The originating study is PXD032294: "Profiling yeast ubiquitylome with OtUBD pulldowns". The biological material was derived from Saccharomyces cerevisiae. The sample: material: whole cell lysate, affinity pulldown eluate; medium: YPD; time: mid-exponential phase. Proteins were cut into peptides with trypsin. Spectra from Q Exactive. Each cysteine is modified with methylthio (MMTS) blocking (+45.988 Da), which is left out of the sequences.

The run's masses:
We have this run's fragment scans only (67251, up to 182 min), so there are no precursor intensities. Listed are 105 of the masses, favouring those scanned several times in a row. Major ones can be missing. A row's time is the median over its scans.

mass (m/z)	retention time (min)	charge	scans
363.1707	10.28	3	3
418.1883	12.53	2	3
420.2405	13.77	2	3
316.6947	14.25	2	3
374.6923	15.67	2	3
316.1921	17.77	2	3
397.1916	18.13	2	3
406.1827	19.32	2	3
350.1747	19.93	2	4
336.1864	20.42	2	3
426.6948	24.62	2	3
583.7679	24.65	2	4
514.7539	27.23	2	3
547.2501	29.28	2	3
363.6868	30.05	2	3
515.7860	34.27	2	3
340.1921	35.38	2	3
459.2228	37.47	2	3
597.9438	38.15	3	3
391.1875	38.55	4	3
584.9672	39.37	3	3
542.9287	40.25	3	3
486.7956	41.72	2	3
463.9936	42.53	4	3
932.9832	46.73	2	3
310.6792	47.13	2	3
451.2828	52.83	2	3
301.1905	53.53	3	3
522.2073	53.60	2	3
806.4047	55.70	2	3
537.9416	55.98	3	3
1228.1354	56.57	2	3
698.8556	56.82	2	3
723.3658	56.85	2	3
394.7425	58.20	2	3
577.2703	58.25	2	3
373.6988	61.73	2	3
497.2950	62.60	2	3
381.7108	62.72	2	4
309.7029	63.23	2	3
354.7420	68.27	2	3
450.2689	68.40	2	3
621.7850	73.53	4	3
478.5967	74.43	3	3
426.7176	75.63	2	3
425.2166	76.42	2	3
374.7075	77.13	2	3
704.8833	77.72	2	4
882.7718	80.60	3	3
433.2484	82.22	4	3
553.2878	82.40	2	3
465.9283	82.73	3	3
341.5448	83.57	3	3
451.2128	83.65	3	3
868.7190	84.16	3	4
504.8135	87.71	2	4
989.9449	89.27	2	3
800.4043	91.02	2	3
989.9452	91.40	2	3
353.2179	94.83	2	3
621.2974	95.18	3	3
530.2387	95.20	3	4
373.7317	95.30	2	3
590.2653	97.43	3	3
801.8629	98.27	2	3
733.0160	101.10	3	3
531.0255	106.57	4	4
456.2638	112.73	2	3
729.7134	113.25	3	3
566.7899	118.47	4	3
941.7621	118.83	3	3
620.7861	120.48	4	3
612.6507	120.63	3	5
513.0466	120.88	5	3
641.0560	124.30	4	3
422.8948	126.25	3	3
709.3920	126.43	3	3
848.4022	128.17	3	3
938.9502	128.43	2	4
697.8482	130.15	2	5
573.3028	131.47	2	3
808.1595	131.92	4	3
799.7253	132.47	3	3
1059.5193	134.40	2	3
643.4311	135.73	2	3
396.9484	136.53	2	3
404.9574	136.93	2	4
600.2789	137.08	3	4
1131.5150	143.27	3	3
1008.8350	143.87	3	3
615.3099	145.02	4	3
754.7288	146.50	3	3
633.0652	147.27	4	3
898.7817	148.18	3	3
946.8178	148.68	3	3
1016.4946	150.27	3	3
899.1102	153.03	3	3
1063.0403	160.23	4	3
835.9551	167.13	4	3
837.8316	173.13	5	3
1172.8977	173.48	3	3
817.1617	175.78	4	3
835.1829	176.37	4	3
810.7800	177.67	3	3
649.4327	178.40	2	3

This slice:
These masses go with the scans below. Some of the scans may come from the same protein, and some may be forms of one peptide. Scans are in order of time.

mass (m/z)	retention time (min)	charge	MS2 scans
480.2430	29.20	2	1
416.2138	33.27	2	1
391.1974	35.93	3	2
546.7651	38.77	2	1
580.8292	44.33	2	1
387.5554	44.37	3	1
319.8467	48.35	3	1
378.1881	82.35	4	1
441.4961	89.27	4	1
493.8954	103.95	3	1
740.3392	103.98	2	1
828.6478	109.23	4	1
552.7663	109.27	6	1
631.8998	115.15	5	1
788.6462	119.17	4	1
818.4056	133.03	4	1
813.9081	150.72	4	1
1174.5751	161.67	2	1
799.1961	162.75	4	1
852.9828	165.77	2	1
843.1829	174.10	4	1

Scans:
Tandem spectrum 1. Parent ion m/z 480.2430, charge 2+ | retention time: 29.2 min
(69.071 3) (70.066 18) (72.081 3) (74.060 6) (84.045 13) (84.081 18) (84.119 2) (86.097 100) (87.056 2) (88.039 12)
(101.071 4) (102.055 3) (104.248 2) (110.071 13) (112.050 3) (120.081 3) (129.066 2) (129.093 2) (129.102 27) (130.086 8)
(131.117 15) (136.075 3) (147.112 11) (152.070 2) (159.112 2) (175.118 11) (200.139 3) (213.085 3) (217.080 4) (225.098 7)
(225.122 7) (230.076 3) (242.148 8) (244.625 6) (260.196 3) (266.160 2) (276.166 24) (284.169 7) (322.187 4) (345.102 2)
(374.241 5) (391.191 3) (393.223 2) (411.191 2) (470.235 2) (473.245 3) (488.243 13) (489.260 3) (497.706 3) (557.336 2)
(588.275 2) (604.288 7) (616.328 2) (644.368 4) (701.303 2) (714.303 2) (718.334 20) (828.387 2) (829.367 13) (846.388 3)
Proposed peptide: IQNDN[Deamidated]NLK, 95%
From: 26S proteasome regulatory subunit RPN5 (RPN5, Q12250)
What each peak is:
147.112	y1
260.196	y2
374.241	y3
489.260	y4
604.288	y5
718.334	y6
846.388	y7
242.148	b2
129.102	y1-H2O
130.086	y1-NH3
701.303	y6-NH3
828.387	y7-H2O
829.367	y7-NH3
225.122	b2-NH3
230.076	int ND
345.102	int NDN[Deamidated]
84.045	immonium Q-NH3
84.081	immonium K-NH3
86.097	immonium L/I
87.056	immonium N
88.039	immonium D
101.071	immonium Q

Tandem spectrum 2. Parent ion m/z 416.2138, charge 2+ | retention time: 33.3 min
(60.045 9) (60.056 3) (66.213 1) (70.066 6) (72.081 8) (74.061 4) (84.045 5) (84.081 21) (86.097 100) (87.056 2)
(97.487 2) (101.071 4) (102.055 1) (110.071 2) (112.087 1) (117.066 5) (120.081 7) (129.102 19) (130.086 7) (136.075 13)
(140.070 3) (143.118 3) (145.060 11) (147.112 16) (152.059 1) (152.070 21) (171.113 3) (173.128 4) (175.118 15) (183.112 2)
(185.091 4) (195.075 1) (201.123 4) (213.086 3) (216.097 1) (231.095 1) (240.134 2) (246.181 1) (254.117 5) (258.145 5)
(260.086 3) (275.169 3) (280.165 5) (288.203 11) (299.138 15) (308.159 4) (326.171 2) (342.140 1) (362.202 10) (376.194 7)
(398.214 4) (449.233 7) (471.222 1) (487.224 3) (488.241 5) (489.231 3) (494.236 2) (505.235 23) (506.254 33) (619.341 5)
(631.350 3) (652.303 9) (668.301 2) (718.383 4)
Proposed peptide: [Gln->pyro-Glu]-QTLGSSQK, 99%
From: ATP-dependent 6-phosphofructokinase subunit alpha (PFK1, P16861)
What each peak is:
147.112	y1
275.169	y2
362.202	y3
449.233	y4
506.254	y5
619.341	y6
213.086	b2
326.171	b3
129.102	y1-H2O
130.086	y1-NH3
258.145	y2-NH3
488.241	y5-H2O
489.231	y5-NH3
195.075	b2-H2O
308.159	b3-H2O
84.045	a1
185.091	a2
117.066	int GS-CO
143.118	int LG-CO
145.060	int GS
171.113	int LG
216.097	int SQ
60.045	immonium S
74.061	immonium T
84.081	immonium K-NH3
86.097	immonium L/I
101.071	immonium Q

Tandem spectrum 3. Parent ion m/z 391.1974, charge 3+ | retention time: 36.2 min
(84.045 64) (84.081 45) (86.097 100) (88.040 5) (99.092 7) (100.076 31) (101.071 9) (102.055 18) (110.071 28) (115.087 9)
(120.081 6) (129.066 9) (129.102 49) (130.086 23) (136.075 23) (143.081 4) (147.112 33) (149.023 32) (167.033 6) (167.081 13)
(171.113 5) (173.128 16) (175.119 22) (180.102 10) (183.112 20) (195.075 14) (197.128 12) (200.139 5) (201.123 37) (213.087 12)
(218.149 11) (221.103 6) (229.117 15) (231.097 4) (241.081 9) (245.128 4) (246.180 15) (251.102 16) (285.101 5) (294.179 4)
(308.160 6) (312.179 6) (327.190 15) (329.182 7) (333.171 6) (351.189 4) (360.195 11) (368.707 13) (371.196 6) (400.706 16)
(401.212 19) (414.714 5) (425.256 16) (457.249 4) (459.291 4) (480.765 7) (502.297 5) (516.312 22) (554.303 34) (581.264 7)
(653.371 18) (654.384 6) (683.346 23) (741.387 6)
Proposed peptide: EEIM[Oxidation]HGLQAK, 99%
From: 26S proteasome regulatory subunit RPN5 (RPN5, Q12250)
What each peak is:
147.112	y1
218.149	y2
459.291	y4
516.312	y5
653.371	y6
327.190	y6 2+
400.706	y7 2+
457.249	y8 2+
129.102	y1-H2O
130.086	y1-NH3
200.139	y2-H2O
201.123	y2-NH3
329.182	y3-NH3
368.707	y7-CH4SO 2+
241.081	b2-H2O
102.055	a1
231.097	a2
84.045	immonium E-H2O
84.081	immonium K-NH3
86.097	immonium L/I
101.071	immonium Q
110.071	immonium H

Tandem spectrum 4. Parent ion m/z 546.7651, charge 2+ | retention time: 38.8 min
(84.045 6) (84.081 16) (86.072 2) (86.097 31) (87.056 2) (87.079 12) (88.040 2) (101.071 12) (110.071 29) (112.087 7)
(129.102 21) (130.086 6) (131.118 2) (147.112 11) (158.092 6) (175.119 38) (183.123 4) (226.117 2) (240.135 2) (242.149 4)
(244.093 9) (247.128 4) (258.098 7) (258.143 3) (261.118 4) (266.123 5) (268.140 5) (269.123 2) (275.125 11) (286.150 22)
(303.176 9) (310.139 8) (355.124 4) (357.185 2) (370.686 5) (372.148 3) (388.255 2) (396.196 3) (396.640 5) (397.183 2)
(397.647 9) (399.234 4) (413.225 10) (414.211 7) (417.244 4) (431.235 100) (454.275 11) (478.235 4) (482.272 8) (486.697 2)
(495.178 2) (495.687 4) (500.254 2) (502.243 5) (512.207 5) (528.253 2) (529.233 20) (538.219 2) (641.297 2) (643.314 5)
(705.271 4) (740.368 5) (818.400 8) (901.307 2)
Proposed peptide: HHWEDLQK, 95%
From: 26S proteasome regulatory subunit RPN5 (RPN5, Q12250)
What each peak is:
147.112	y1
388.255	y3
818.400	y6
478.235	y7 2+
275.125	b2
705.271	b5
129.102	y1-H2O
130.086	y1-NH3
258.143	y2-NH3
247.128	a2
84.045	immonium E-H2O
84.081	immonium K-NH3
86.097	immonium L/I
88.040	immonium D
101.071	immonium Q
110.071	immonium H

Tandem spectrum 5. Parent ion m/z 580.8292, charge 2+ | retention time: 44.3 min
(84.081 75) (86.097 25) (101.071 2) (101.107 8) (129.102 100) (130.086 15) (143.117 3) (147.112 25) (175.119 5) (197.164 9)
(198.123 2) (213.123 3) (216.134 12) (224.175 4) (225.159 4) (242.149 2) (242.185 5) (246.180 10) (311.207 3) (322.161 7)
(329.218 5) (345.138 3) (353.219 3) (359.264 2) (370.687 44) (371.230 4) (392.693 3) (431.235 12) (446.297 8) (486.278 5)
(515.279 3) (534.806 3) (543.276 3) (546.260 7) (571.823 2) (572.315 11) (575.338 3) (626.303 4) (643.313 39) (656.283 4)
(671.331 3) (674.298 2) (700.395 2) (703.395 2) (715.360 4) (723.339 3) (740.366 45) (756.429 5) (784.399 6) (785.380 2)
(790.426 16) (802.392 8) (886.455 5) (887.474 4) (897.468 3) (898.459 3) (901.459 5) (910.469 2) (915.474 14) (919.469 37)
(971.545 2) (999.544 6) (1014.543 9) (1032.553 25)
Proposed peptide: KLESQESLVK, 99%
From: 26S proteasome regulatory subunit RPN5 (RPN5, Q12250)
What each peak is:
147.112	y1
246.180	y2
359.264	y3
446.297	y4
575.338	y5
703.395	y6
790.426	y7
919.469	y8
1032.553	y9
242.185	b2
371.230	b3
715.360	b6
802.392	b7
915.474	b8
1014.543	b9
129.102	y1-H2O
130.086	y1-NH3
901.459	y8-H2O
224.175	b2-H2O
225.159	b2-NH3
353.219	b3-H2O
392.693	b7-H2O 2+
897.468	b8-H2O
101.107	a1
887.474	a8
571.823	p-H2O 2+
572.315	p-NH3 2+
345.138	int ESQ
84.081	immonium K-NH3
86.097	immonium L/I
101.071	immonium Q
Apparently also in the isolation window: SKIQDKEGIPPDQQR, charge 3, m/z 580.31; its peaks: y1 175.119, b2 216.134, b3 329.218, y3 431.235, y4 546.260, y5 643.313, b6 700.395, y6 740.366, b8 886.455, y8 910.469, b9 999.544

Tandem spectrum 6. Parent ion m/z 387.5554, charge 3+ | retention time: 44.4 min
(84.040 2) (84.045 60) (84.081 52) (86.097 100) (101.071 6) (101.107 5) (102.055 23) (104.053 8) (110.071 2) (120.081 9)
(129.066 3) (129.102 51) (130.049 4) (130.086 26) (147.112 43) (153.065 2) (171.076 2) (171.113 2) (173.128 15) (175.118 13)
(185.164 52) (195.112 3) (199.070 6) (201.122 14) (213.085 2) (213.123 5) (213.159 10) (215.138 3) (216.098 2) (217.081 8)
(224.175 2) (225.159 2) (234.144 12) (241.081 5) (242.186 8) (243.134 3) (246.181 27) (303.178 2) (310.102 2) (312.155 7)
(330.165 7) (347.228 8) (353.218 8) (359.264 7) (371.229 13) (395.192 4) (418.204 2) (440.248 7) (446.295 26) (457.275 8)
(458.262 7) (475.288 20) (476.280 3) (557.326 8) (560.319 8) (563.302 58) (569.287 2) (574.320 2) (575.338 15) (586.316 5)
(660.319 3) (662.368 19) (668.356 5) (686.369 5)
Same neutral mass as scan 5, at another charge and at about the same time. The peaks in common include that scan's b2, b3, y1, y2, y3, y4 and y5.
Proposed peptide: KLESQESLVK, 99%
From: 26S proteasome regulatory subunit RPN5 (RPN5, Q12250)
What each peak is:
147.112	y1
246.181	y2
359.264	y3
446.295	y4
575.338	y5
242.186	b2
371.229	b3
458.262	b4
586.316	b5
129.102	y1-H2O
130.086	y1-NH3
215.138	y4-NH3 2+
557.326	y5-H2O
686.369	y6-NH3
224.175	b2-H2O
225.159	b2-NH3
353.218	b3-H2O
440.248	b4-H2O
569.287	b5-NH3
101.107	a1
312.155	int LES-H2O
330.165	int LES
84.045	immonium E-H2O
84.081	immonium K-NH3
86.097	immonium L/I
101.071	immonium Q
102.055	immonium E

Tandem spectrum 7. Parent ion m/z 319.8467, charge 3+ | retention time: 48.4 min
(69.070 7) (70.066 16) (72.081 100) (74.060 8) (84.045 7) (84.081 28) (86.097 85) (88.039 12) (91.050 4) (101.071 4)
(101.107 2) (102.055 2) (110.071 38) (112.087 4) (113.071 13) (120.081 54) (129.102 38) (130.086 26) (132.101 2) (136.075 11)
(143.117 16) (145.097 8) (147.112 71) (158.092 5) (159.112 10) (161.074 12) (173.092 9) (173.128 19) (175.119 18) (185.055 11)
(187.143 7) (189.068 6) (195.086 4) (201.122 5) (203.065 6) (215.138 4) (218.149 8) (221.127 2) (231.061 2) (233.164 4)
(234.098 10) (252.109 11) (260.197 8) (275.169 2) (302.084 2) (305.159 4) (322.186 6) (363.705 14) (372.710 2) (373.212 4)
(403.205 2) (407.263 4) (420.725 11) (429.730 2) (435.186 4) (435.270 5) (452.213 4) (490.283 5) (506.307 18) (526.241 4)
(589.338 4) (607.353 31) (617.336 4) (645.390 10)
Proposed peptide: VGGHTAIFR, 99%
From: Inositol hexakisphosphate kinase 1 (KCS1, Q12494)
What each peak is:
175.119	y1
322.186	y2
435.270	y3
506.307	y4
607.353	y5
372.710	y6 2+
429.730	y8 2+
158.092	y1-NH3
305.159	y2-NH3
589.338	y5-H2O
363.705	y6-H2O 2+
420.725	y8-H2O 2+
129.102	a2
145.097	int TA-CO
173.092	int TA
195.086	int GH
252.109	int GGH
72.081	immonium V
74.060	immonium T
86.097	immonium L/I
110.071	immonium H
112.087	immonium R-NH3
120.081	immonium F

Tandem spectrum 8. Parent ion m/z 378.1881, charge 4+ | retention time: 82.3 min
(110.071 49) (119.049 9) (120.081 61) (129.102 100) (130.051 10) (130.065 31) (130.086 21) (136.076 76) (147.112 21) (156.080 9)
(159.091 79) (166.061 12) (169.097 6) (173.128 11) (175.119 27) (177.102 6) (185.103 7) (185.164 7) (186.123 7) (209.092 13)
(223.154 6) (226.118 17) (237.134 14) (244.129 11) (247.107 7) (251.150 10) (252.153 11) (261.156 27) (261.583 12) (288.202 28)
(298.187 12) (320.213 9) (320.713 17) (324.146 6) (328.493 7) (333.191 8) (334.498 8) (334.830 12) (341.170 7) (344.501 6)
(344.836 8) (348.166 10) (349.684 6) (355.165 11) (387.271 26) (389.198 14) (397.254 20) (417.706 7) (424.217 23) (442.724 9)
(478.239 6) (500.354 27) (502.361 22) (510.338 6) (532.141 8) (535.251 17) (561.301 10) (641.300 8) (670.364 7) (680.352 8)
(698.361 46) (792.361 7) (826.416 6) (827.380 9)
Proposed peptide: KGFEVHWAEYNK picked at isotope +2, 99%
From: ATP-dependent 6-phosphofructokinase subunit alpha (PFK1, P16861)
What each peak is:
147.112	y1
261.156	y2
424.217	y3
186.123	b2
333.191	b3
561.301	b5
698.361	b6
349.684	b6 2+
442.724	b7 2+
478.239	b8 2+
129.102	y1-H2O
130.086	y1-NH3
244.129	y2-NH3
535.251	y4-H2O
792.361	y6-H2O
169.097	b2-NH3
680.352	b6-H2O
341.170	b6-NH3 2+
670.364	a6
237.134	int VH
324.146	int HW
110.071	immonium H
120.081	immonium F
136.076	immonium Y
159.091	immonium W

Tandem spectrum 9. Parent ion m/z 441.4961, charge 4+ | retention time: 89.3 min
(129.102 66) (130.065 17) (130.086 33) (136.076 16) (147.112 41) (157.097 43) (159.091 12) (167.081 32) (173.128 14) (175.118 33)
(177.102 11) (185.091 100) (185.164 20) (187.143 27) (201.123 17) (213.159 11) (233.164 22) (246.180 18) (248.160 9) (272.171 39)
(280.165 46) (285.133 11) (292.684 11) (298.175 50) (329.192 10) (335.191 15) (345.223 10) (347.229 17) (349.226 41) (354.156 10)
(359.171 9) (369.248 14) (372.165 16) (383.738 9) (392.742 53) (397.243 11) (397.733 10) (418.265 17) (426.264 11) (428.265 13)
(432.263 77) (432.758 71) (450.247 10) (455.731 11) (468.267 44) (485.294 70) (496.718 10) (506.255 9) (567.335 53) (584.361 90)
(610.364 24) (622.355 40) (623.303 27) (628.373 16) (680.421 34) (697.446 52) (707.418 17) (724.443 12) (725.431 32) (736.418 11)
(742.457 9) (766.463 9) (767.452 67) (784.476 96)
Proposed peptide: KTIHFYHTLGFATVK, 90%
From: ATP-dependent 6-phosphofructokinase subunit alpha (PFK1, P16861)
What each peak is:
147.112	y1
246.180	y2
347.229	y3
418.265	y4
622.355	y6
129.102	y1-H2O
130.086	y1-NH3
201.123	y4-NH3 2+
455.731	b7-NH3 2+
506.255	b8-NH3 2+
136.076	immonium Y

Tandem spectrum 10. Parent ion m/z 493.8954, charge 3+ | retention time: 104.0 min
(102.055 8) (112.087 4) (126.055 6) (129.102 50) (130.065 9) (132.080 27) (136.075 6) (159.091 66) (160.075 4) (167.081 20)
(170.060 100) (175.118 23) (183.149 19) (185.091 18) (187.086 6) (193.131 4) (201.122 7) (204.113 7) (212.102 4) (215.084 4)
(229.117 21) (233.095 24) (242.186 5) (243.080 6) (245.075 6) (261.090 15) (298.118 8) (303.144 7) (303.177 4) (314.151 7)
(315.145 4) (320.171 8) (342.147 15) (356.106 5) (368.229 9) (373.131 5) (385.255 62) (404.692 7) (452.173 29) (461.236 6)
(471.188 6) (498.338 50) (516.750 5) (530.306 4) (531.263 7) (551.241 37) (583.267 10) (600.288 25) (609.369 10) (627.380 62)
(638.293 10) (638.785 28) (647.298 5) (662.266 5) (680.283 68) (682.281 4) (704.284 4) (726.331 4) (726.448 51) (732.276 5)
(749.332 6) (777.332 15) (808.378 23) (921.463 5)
Proposed peptide: WQDELKEVCQR, 99%
From: ATP-dependent 6-phosphofructokinase subunit alpha (PFK1, P16861)
What each peak is:
175.118	y1
303.177	y2
452.173	y3
551.241	y4
680.283	y5
808.378	y6
404.692	y6 2+
921.463	y7
461.236	y7 2+
583.267	y9 2+
647.298	y10 2+
315.145	b2
516.750	y8-H2O 2+
638.293	y10-H2O 2+
638.785	y10-NH3 2+
298.118	b2-NH3
373.131	int QDE
102.055	immonium E
112.087	immonium R-NH3
159.091	immonium W

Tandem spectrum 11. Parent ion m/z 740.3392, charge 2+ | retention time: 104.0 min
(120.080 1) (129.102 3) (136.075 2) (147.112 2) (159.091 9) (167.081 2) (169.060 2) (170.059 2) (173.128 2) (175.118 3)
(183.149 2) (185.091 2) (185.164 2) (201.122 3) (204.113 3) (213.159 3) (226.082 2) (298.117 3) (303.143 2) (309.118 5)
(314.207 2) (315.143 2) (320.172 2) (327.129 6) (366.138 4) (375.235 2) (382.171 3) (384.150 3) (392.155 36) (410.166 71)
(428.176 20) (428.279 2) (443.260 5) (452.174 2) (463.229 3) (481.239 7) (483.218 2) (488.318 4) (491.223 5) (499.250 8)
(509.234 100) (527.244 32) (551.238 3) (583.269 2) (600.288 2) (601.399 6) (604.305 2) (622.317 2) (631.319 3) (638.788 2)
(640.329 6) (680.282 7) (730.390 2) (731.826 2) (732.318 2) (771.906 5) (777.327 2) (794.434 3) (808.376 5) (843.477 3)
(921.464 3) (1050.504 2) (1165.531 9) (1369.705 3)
Same neutral mass as scan 10, at another charge and at about the same time. Recurring here: scan 10's b2, y1, y3, y4, y5, y6, y7 and y9 2+.
Proposed peptide: WQDELKEVCQR, 90%
From: ATP-dependent 6-phosphofructokinase subunit alpha (PFK1, P16861)
What each peak is:
175.118	y1
452.174	y3
551.238	y4
680.282	y5
808.376	y6
921.464	y7
1050.504	y8
1165.531	y9
583.269	y9 2+
315.143	b2
638.788	y10-NH3 2+
298.117	b2-NH3
731.826	p-NH3 2+
159.091	immonium W

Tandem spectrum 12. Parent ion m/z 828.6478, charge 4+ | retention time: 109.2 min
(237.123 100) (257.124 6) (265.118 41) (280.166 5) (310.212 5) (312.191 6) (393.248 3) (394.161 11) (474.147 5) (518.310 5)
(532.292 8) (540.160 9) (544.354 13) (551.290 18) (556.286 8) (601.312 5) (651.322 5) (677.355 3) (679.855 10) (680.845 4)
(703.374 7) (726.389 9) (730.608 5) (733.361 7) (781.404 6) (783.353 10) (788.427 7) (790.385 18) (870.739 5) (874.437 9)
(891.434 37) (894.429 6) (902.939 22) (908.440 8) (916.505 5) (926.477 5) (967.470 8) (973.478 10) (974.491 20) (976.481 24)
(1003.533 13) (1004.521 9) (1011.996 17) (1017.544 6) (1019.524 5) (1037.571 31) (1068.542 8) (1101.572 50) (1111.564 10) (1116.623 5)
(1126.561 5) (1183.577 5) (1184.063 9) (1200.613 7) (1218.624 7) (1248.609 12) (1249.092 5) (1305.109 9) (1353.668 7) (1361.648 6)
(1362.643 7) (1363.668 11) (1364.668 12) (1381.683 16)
Proposed peptide: TYEPVLNEDDLAFGGEANKHHWEDLQKR, 99%
From: 26S proteasome regulatory subunit RPN5 (RPN5, Q12250)
What each peak is:
544.354	y4
788.427	y6
1111.564	y8
556.286	y8 2+
1248.609	y9
781.404	y12 2+
874.437	y14 2+
902.939	y15 2+
976.481	y16 2+
651.322	y16 3+
1011.996	y17 2+
1068.542	y18 2+
1183.577	y20 2+
1305.109	y22 2+
1361.648	y23 2+
973.478	y25 3+
265.118	b2
394.161	b3
703.374	b6
679.855	y10-H2O 2+
894.429	y15-NH3 2+
967.470	y16-H2O 2+
237.123	a2
310.212	int PVL
474.147	int NEDD

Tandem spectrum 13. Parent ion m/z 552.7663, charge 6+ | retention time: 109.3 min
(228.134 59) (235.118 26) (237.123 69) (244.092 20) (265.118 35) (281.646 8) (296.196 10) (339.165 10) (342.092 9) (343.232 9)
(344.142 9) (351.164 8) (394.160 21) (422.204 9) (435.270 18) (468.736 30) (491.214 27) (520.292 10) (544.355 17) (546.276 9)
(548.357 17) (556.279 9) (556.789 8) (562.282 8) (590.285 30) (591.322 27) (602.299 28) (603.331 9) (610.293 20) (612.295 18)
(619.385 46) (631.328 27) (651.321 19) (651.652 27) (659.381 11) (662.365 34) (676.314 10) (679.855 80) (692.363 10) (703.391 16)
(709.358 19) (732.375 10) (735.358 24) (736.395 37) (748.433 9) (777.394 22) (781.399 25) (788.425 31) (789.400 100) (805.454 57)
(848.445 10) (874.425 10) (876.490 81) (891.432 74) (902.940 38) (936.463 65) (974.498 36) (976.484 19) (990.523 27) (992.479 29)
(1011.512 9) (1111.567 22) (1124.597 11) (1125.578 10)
The same neutral mass as scan 12, in a different charge state and at about the same time. Shared peaks include scan 12's y6, y8, y8 2+, y12 2+, y14 2+, y15 2+, y16 2+ and y16 3+.
Proposed peptide: TYEPVLNEDDLAFGGEANKHHWEDLQKR, 90%
From: 26S proteasome regulatory subunit RPN5 (RPN5, Q12250)
What each peak is:
544.355	y4
659.381	y5
788.425	y6
974.498	y7
1111.567	y8
556.279	y8 2+
781.399	y12 2+
874.425	y14 2+
902.940	y15 2+
602.299	y15 3+
976.484	y16 2+
651.321	y16 3+
265.118	b2
394.160	b3
491.214	b4
590.285	b5
679.855	y10-H2O 2+
237.123	a2
562.282	a5
244.092	int GGE
344.142	int DDL
651.652	y16 3+ isotope

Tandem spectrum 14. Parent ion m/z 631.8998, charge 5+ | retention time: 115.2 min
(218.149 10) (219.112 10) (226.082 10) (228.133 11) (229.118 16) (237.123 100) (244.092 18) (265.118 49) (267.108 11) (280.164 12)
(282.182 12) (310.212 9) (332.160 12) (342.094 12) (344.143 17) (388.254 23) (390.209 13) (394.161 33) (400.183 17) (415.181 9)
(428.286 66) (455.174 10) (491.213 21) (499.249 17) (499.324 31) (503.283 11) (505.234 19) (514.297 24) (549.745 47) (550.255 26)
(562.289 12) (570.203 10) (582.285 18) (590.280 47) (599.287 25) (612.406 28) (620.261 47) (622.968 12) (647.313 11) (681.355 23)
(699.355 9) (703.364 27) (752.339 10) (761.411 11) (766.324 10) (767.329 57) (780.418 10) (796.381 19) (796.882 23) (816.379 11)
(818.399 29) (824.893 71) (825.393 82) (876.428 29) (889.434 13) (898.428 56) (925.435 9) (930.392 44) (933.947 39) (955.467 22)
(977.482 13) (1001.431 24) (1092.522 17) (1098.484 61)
Against scan 13, the neutral mass is about 156.09 Da lighter. The peaks in common include that scan's b2, b3, b4 and b5. Moved by the same mass, divided by the ion's charge: scan 13's y4 to 388.254 (y3 here), y5 to 503.283 (y4 here), y7 to 818.399 (y6 here), y8 to 955.467 (y7 here), y14 2+ to 796.381 (y13 2+ here).
Proposed peptide: TYEPVLNEDDLAFGGEANKHHWEDLQK, 99%
From: 26S proteasome regulatory subunit RPN5 (RPN5, Q12250)
What each peak is:
388.254	y3
503.283	y4
818.399	y6
955.467	y7
1092.522	y8
796.381	y13 2+
824.893	y14 2+
898.428	y15 2+
599.287	y15 3+
933.947	y16 2+
622.968	y16 3+
265.118	b2
394.161	b3
491.213	b4
590.280	b5
703.364	b6
816.379	y14-NH3 2+
925.435	y16-NH3 2+
237.123	a2
562.289	a5
219.112	int AF
226.082	int NE-H2O
228.133	int LN
229.118	int DL
244.092	int NE
310.212	int PVL
344.143	int DDL
415.181	int DDLA
796.882	y13 2+ isotope
825.393	y14 2+ isotope

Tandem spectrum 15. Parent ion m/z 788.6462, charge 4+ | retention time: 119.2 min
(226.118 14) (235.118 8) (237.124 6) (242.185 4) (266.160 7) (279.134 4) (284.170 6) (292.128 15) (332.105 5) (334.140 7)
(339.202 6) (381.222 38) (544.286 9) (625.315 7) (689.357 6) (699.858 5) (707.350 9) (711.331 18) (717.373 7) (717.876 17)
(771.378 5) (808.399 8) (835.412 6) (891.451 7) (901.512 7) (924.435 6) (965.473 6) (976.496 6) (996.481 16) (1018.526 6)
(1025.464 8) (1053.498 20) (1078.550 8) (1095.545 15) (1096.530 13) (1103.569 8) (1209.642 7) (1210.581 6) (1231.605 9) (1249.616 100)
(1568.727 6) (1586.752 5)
Proposed peptide: STYQESLHGISEDLTLKPVSSATYYPHK, 90%
From: Inositol hexakisphosphate kinase 1 (KCS1, Q12494)
What each peak is:
284.170	y2
381.222	y3
544.286	y4
707.350	y5
808.399	y6
1053.498	y9
1249.616	y11
625.315	y11 2+
689.357	y12 2+
1018.526	y18 2+
1103.569	y20 2+
891.451	y24 3+
924.435	b25 3+
266.160	y2-H2O
1231.605	y11-H2O
334.140	b3-H2O
235.118	int PH
242.185	int LK
292.128	int YQ
332.105	int SED

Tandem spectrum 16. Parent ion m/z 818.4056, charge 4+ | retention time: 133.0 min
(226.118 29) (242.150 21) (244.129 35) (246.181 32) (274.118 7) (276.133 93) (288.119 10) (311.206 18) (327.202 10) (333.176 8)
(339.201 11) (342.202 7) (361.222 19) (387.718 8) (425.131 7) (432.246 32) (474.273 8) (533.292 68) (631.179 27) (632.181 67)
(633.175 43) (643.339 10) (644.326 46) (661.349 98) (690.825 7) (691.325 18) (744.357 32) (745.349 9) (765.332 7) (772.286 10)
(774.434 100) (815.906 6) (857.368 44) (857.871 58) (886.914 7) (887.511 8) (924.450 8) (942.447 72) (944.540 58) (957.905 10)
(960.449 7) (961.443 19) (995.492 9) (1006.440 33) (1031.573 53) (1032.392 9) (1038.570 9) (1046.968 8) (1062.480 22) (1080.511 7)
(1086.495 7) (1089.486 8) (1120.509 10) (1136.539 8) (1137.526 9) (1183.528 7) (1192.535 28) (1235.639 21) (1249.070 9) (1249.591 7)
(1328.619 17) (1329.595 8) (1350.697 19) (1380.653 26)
Proposed peptide: AATLYCLSHGHKPYAIM[Oxidation]NGFSGLIQTGEVK picked at isotope +2, 50% or AATLYCLSHGHKPYAIM[Oxidation]N[Deamidated]GFSGLIQTGEVK picked at isotope +1, 40%
From: ATP-dependent 6-phosphofructokinase subunit alpha (PFK1, P16861)
What each peak is under the best match:
246.181	y2
432.246	y4
533.292	y5
661.349	y6
774.434	y7
387.718	y7 2+
887.511	y8
944.540	y9
1031.573	y10
244.129	b3
1006.440	b9
1328.619	b12
960.449	b17 2+
643.339	y6-H2O
644.326	y6-NH3
226.118	b3-H2O
339.201	b4-H2O
242.150	int IQ
288.119	int TGE

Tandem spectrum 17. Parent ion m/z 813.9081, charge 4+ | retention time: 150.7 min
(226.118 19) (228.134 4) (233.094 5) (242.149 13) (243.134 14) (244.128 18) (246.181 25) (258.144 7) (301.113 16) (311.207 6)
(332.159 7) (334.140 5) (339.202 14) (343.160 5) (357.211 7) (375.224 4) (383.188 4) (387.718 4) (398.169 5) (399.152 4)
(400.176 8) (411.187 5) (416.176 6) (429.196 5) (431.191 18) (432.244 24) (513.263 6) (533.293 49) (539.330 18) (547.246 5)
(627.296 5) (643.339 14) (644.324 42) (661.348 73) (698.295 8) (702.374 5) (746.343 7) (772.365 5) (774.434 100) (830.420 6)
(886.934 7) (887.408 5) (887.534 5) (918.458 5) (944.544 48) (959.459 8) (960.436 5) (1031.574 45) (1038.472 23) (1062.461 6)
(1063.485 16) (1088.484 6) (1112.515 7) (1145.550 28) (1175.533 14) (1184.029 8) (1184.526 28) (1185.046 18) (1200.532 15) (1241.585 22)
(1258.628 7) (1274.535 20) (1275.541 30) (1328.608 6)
Proposed peptide: AATLYCLSHGHKPYAIMNGFSGLIQTGEVK, 99%
From: ATP-dependent 6-phosphofructokinase subunit alpha (PFK1, P16861)
What each peak is:
246.181	y2
375.224	y3
432.244	y4
533.293	y5
661.348	y6
774.434	y7
387.718	y7 2+
887.534	y8
944.544	y9
1031.574	y10
244.128	b3
357.211	b4
1063.485	b10
1200.532	b11
1328.608	b12
886.934	b16 2+
258.144	y5-H2O 2+
643.339	y6-H2O
644.324	y6-NH3
226.118	b3-H2O
339.202	b4-H2O
242.149	int IQ
332.159	int PYA
416.176	int QTGE

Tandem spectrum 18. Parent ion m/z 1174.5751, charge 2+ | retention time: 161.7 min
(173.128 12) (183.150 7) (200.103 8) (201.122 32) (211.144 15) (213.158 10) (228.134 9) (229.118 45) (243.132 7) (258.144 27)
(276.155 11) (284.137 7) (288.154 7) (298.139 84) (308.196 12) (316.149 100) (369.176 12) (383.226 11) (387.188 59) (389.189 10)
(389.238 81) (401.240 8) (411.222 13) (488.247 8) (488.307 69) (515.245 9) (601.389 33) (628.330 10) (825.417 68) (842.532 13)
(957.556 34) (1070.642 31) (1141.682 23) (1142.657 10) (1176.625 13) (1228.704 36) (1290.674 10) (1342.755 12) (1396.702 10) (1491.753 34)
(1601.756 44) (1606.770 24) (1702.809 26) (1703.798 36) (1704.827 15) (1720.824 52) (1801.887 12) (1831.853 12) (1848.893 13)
Proposed peptide: IDSLAQNDCNSALDQLLVLEK, 99%
From: 26S proteasome regulatory subunit RPN5 (RPN5, Q12250)
What each peak is:
276.155	y2
389.238	y3
488.307	y4
601.389	y5
842.532	y7
957.556	y8
1070.642	y9
1141.682	y10
1228.704	y11
1342.755	y12
1491.753	y13
1606.770	y14
1720.824	y15
1848.893	y16
229.118	b2
316.149	b3
628.330	b6
258.144	y2-H2O
1702.809	y15-H2O
1703.798	y15-NH3
1831.853	y16-NH3
298.139	b3-H2O
411.222	b4-H2O
201.122	a2
288.154	a3
200.103	int AQ
213.158	int LV
243.132	int LE
387.188	int DSLA

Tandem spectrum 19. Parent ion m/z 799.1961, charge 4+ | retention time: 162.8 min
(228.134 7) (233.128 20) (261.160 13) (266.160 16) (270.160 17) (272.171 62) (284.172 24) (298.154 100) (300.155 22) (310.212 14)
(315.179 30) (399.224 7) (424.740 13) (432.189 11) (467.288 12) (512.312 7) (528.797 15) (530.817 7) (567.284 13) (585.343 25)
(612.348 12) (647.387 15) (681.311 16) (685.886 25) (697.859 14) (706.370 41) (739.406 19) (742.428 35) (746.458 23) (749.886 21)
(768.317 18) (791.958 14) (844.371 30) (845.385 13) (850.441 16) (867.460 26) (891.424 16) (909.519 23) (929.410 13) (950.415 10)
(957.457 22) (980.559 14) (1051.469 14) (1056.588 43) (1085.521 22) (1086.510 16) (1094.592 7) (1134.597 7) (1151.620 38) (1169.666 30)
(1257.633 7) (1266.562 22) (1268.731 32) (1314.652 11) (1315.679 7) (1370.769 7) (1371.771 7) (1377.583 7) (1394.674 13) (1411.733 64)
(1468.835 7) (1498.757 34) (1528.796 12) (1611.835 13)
Proposed peptide: WKPVLSHIVYFLVLSPYGNLQNDLIHK, 99%
From: 26S proteasome regulatory subunit RPN5 (RPN5, Q12250)
What each peak is:
284.172	y2
739.406	y6
867.460	y7
980.559	y8
1094.592	y9
1151.620	y10
1411.733	y12
706.370	y12 2+
1498.757	y13
749.886	y13 2+
1611.835	y14
315.179	b2
424.740	b7 2+
530.817	b9 2+
612.348	b10 2+
1370.769	b11
685.886	b11 2+
742.428	b12 2+
791.958	b13 2+
266.160	y2-H2O
850.441	y7-NH3
1134.597	y10-NH3
697.859	y12-NH3 2+
298.154	b2-NH3
228.134	int NL
261.160	int FL
310.212	int PVL
432.189	int PYGN
647.387	int PVLSHI
1371.771	b11 isotope

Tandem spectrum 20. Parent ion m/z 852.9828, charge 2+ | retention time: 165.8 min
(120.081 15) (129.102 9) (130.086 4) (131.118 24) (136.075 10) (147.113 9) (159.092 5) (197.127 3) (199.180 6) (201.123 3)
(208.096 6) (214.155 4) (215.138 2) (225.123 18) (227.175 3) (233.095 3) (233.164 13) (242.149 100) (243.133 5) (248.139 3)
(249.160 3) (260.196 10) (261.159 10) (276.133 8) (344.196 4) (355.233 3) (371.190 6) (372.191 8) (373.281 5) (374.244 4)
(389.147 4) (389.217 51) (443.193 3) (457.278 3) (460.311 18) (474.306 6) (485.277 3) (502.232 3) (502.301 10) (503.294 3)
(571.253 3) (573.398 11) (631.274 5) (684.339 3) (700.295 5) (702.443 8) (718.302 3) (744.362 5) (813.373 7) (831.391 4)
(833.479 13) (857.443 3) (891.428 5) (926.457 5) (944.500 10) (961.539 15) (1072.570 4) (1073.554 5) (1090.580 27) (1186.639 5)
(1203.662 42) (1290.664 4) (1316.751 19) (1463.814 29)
Proposed peptide: IQFILEQMELSILK, 99%
From: 26S proteasome regulatory subunit RPN5 (RPN5, Q12250)
What each peak is:
147.113	y1
260.196	y2
373.281	y3
460.311	y4
573.398	y5
702.443	y6
833.479	y7
961.539	y8
1090.580	y9
1203.662	y10
1316.751	y11
1463.814	y12
242.149	b2
389.217	b3
502.301	b4
129.102	y1-H2O
130.086	y1-NH3
1072.570	y9-H2O
1073.554	y9-NH3
1186.639	y10-NH3
225.123	b2-NH3
372.191	b3-NH3
485.277	b4-NH3
214.155	a2
474.306	a4
199.180	int IL-CO
201.123	int LS
215.138	int LE-CO
227.175	int IL
233.164	int FI-CO
243.133	int LE
248.139	int QF-CO
261.159	int FI
276.133	int QF
371.190	int LEQ
374.244	int FIL
389.147	int EQM
502.232	int LEQM
120.081	immonium F

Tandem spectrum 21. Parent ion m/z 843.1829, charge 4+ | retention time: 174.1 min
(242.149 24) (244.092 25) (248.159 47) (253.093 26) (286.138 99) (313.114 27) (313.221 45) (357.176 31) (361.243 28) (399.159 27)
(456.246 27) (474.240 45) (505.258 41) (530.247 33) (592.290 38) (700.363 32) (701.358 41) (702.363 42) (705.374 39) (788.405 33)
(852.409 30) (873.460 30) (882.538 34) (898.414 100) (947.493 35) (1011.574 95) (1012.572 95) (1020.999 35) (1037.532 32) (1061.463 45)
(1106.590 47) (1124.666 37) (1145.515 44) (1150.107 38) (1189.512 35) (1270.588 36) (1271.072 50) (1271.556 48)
Proposed peptide: NSSQLLNEWSHNVDELLEHIETIGHLITK, 60% or another sequence or form, 40%
From: 26S proteasome regulatory subunit RPN5 (RPN5, Q12250), if the peptide is right
What each peak is:
248.159	y2
361.243	y3
882.538	y8
1011.574	y9
1124.666	y10
947.493	y24 3+
530.247	b5
399.159	b4-H2O
357.176	int LNE
1012.572	y9 isotope

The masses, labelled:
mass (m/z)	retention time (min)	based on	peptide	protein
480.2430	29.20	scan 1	IQNDN[Deamidated]NLK	RPN5
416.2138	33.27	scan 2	[Gln->pyro-Glu]-QTLGSSQK	PFK1
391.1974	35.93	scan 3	EEIM[Oxidation]HGLQAK	RPN5
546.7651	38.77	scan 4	HHWEDLQK	RPN5
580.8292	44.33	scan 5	KLESQESLVK	RPN5
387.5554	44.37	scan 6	KLESQESLVK	RPN5
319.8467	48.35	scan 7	VGGHTAIFR	KCS1
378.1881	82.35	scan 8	KGFEVHWAEYNK picked at isotope +2	PFK1
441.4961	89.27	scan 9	KTIHFYHTLGFATVK	PFK1
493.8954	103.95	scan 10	WQDELKEVCQR	PFK1
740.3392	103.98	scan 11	WQDELKEVCQR	PFK1
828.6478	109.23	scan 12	TYEPVLNEDDLAFGGEANKHHWEDLQKR	RPN5
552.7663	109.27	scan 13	TYEPVLNEDDLAFGGEANKHHWEDLQKR	RPN5
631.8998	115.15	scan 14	TYEPVLNEDDLAFGGEANKHHWEDLQK	RPN5
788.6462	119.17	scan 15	STYQESLHGISEDLTLKPVSSATYYPHK	KCS1
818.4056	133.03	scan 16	AATLYCLSHGHKPYAIM[Oxidation]NGFSGLIQTGEVK picked at isotope +2 (uncertain)	PFK1
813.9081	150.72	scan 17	AATLYCLSHGHKPYAIMNGFSGLIQTGEVK	PFK1
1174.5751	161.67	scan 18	IDSLAQNDCNSALDQLLVLEK	RPN5
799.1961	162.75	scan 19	WKPVLSHIVYFLVLSPYGNLQNDLIHK	RPN5
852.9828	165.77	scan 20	IQFILEQMELSILK	RPN5
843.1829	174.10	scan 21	NSSQLLNEWSHNVDELLEHIETIGHLITK (uncertain)	RPN5, if the peptide is right

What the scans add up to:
- Scans 1, 3, 4, 5, 6, 12, 13, 14, 18, 19 and 20: 9 peptides of 26S proteasome regulatory subunit RPN5 (RPN5, Q12250). These scans cover residues 24-44, 177-190, 257-301, 317-344 and 436-445 of its 445 residues. Scan 21 may belong here too.
- Scans 2, 8, 9, 10, 11, 16 and 17: 5 peptides of ATP-dependent 6-phosphofructokinase subunit alpha (PFK1, P16861). These scans cover residues 25-39, 197-204, 430-440, 614-643 and 953-964 of its 987 residues.
- Scans 7 and 15: 2 peptides of Inositol hexakisphosphate kinase 1 (KCS1, Q12494). These scans cover residues 186-213 and 335-343 of its 1050 residues.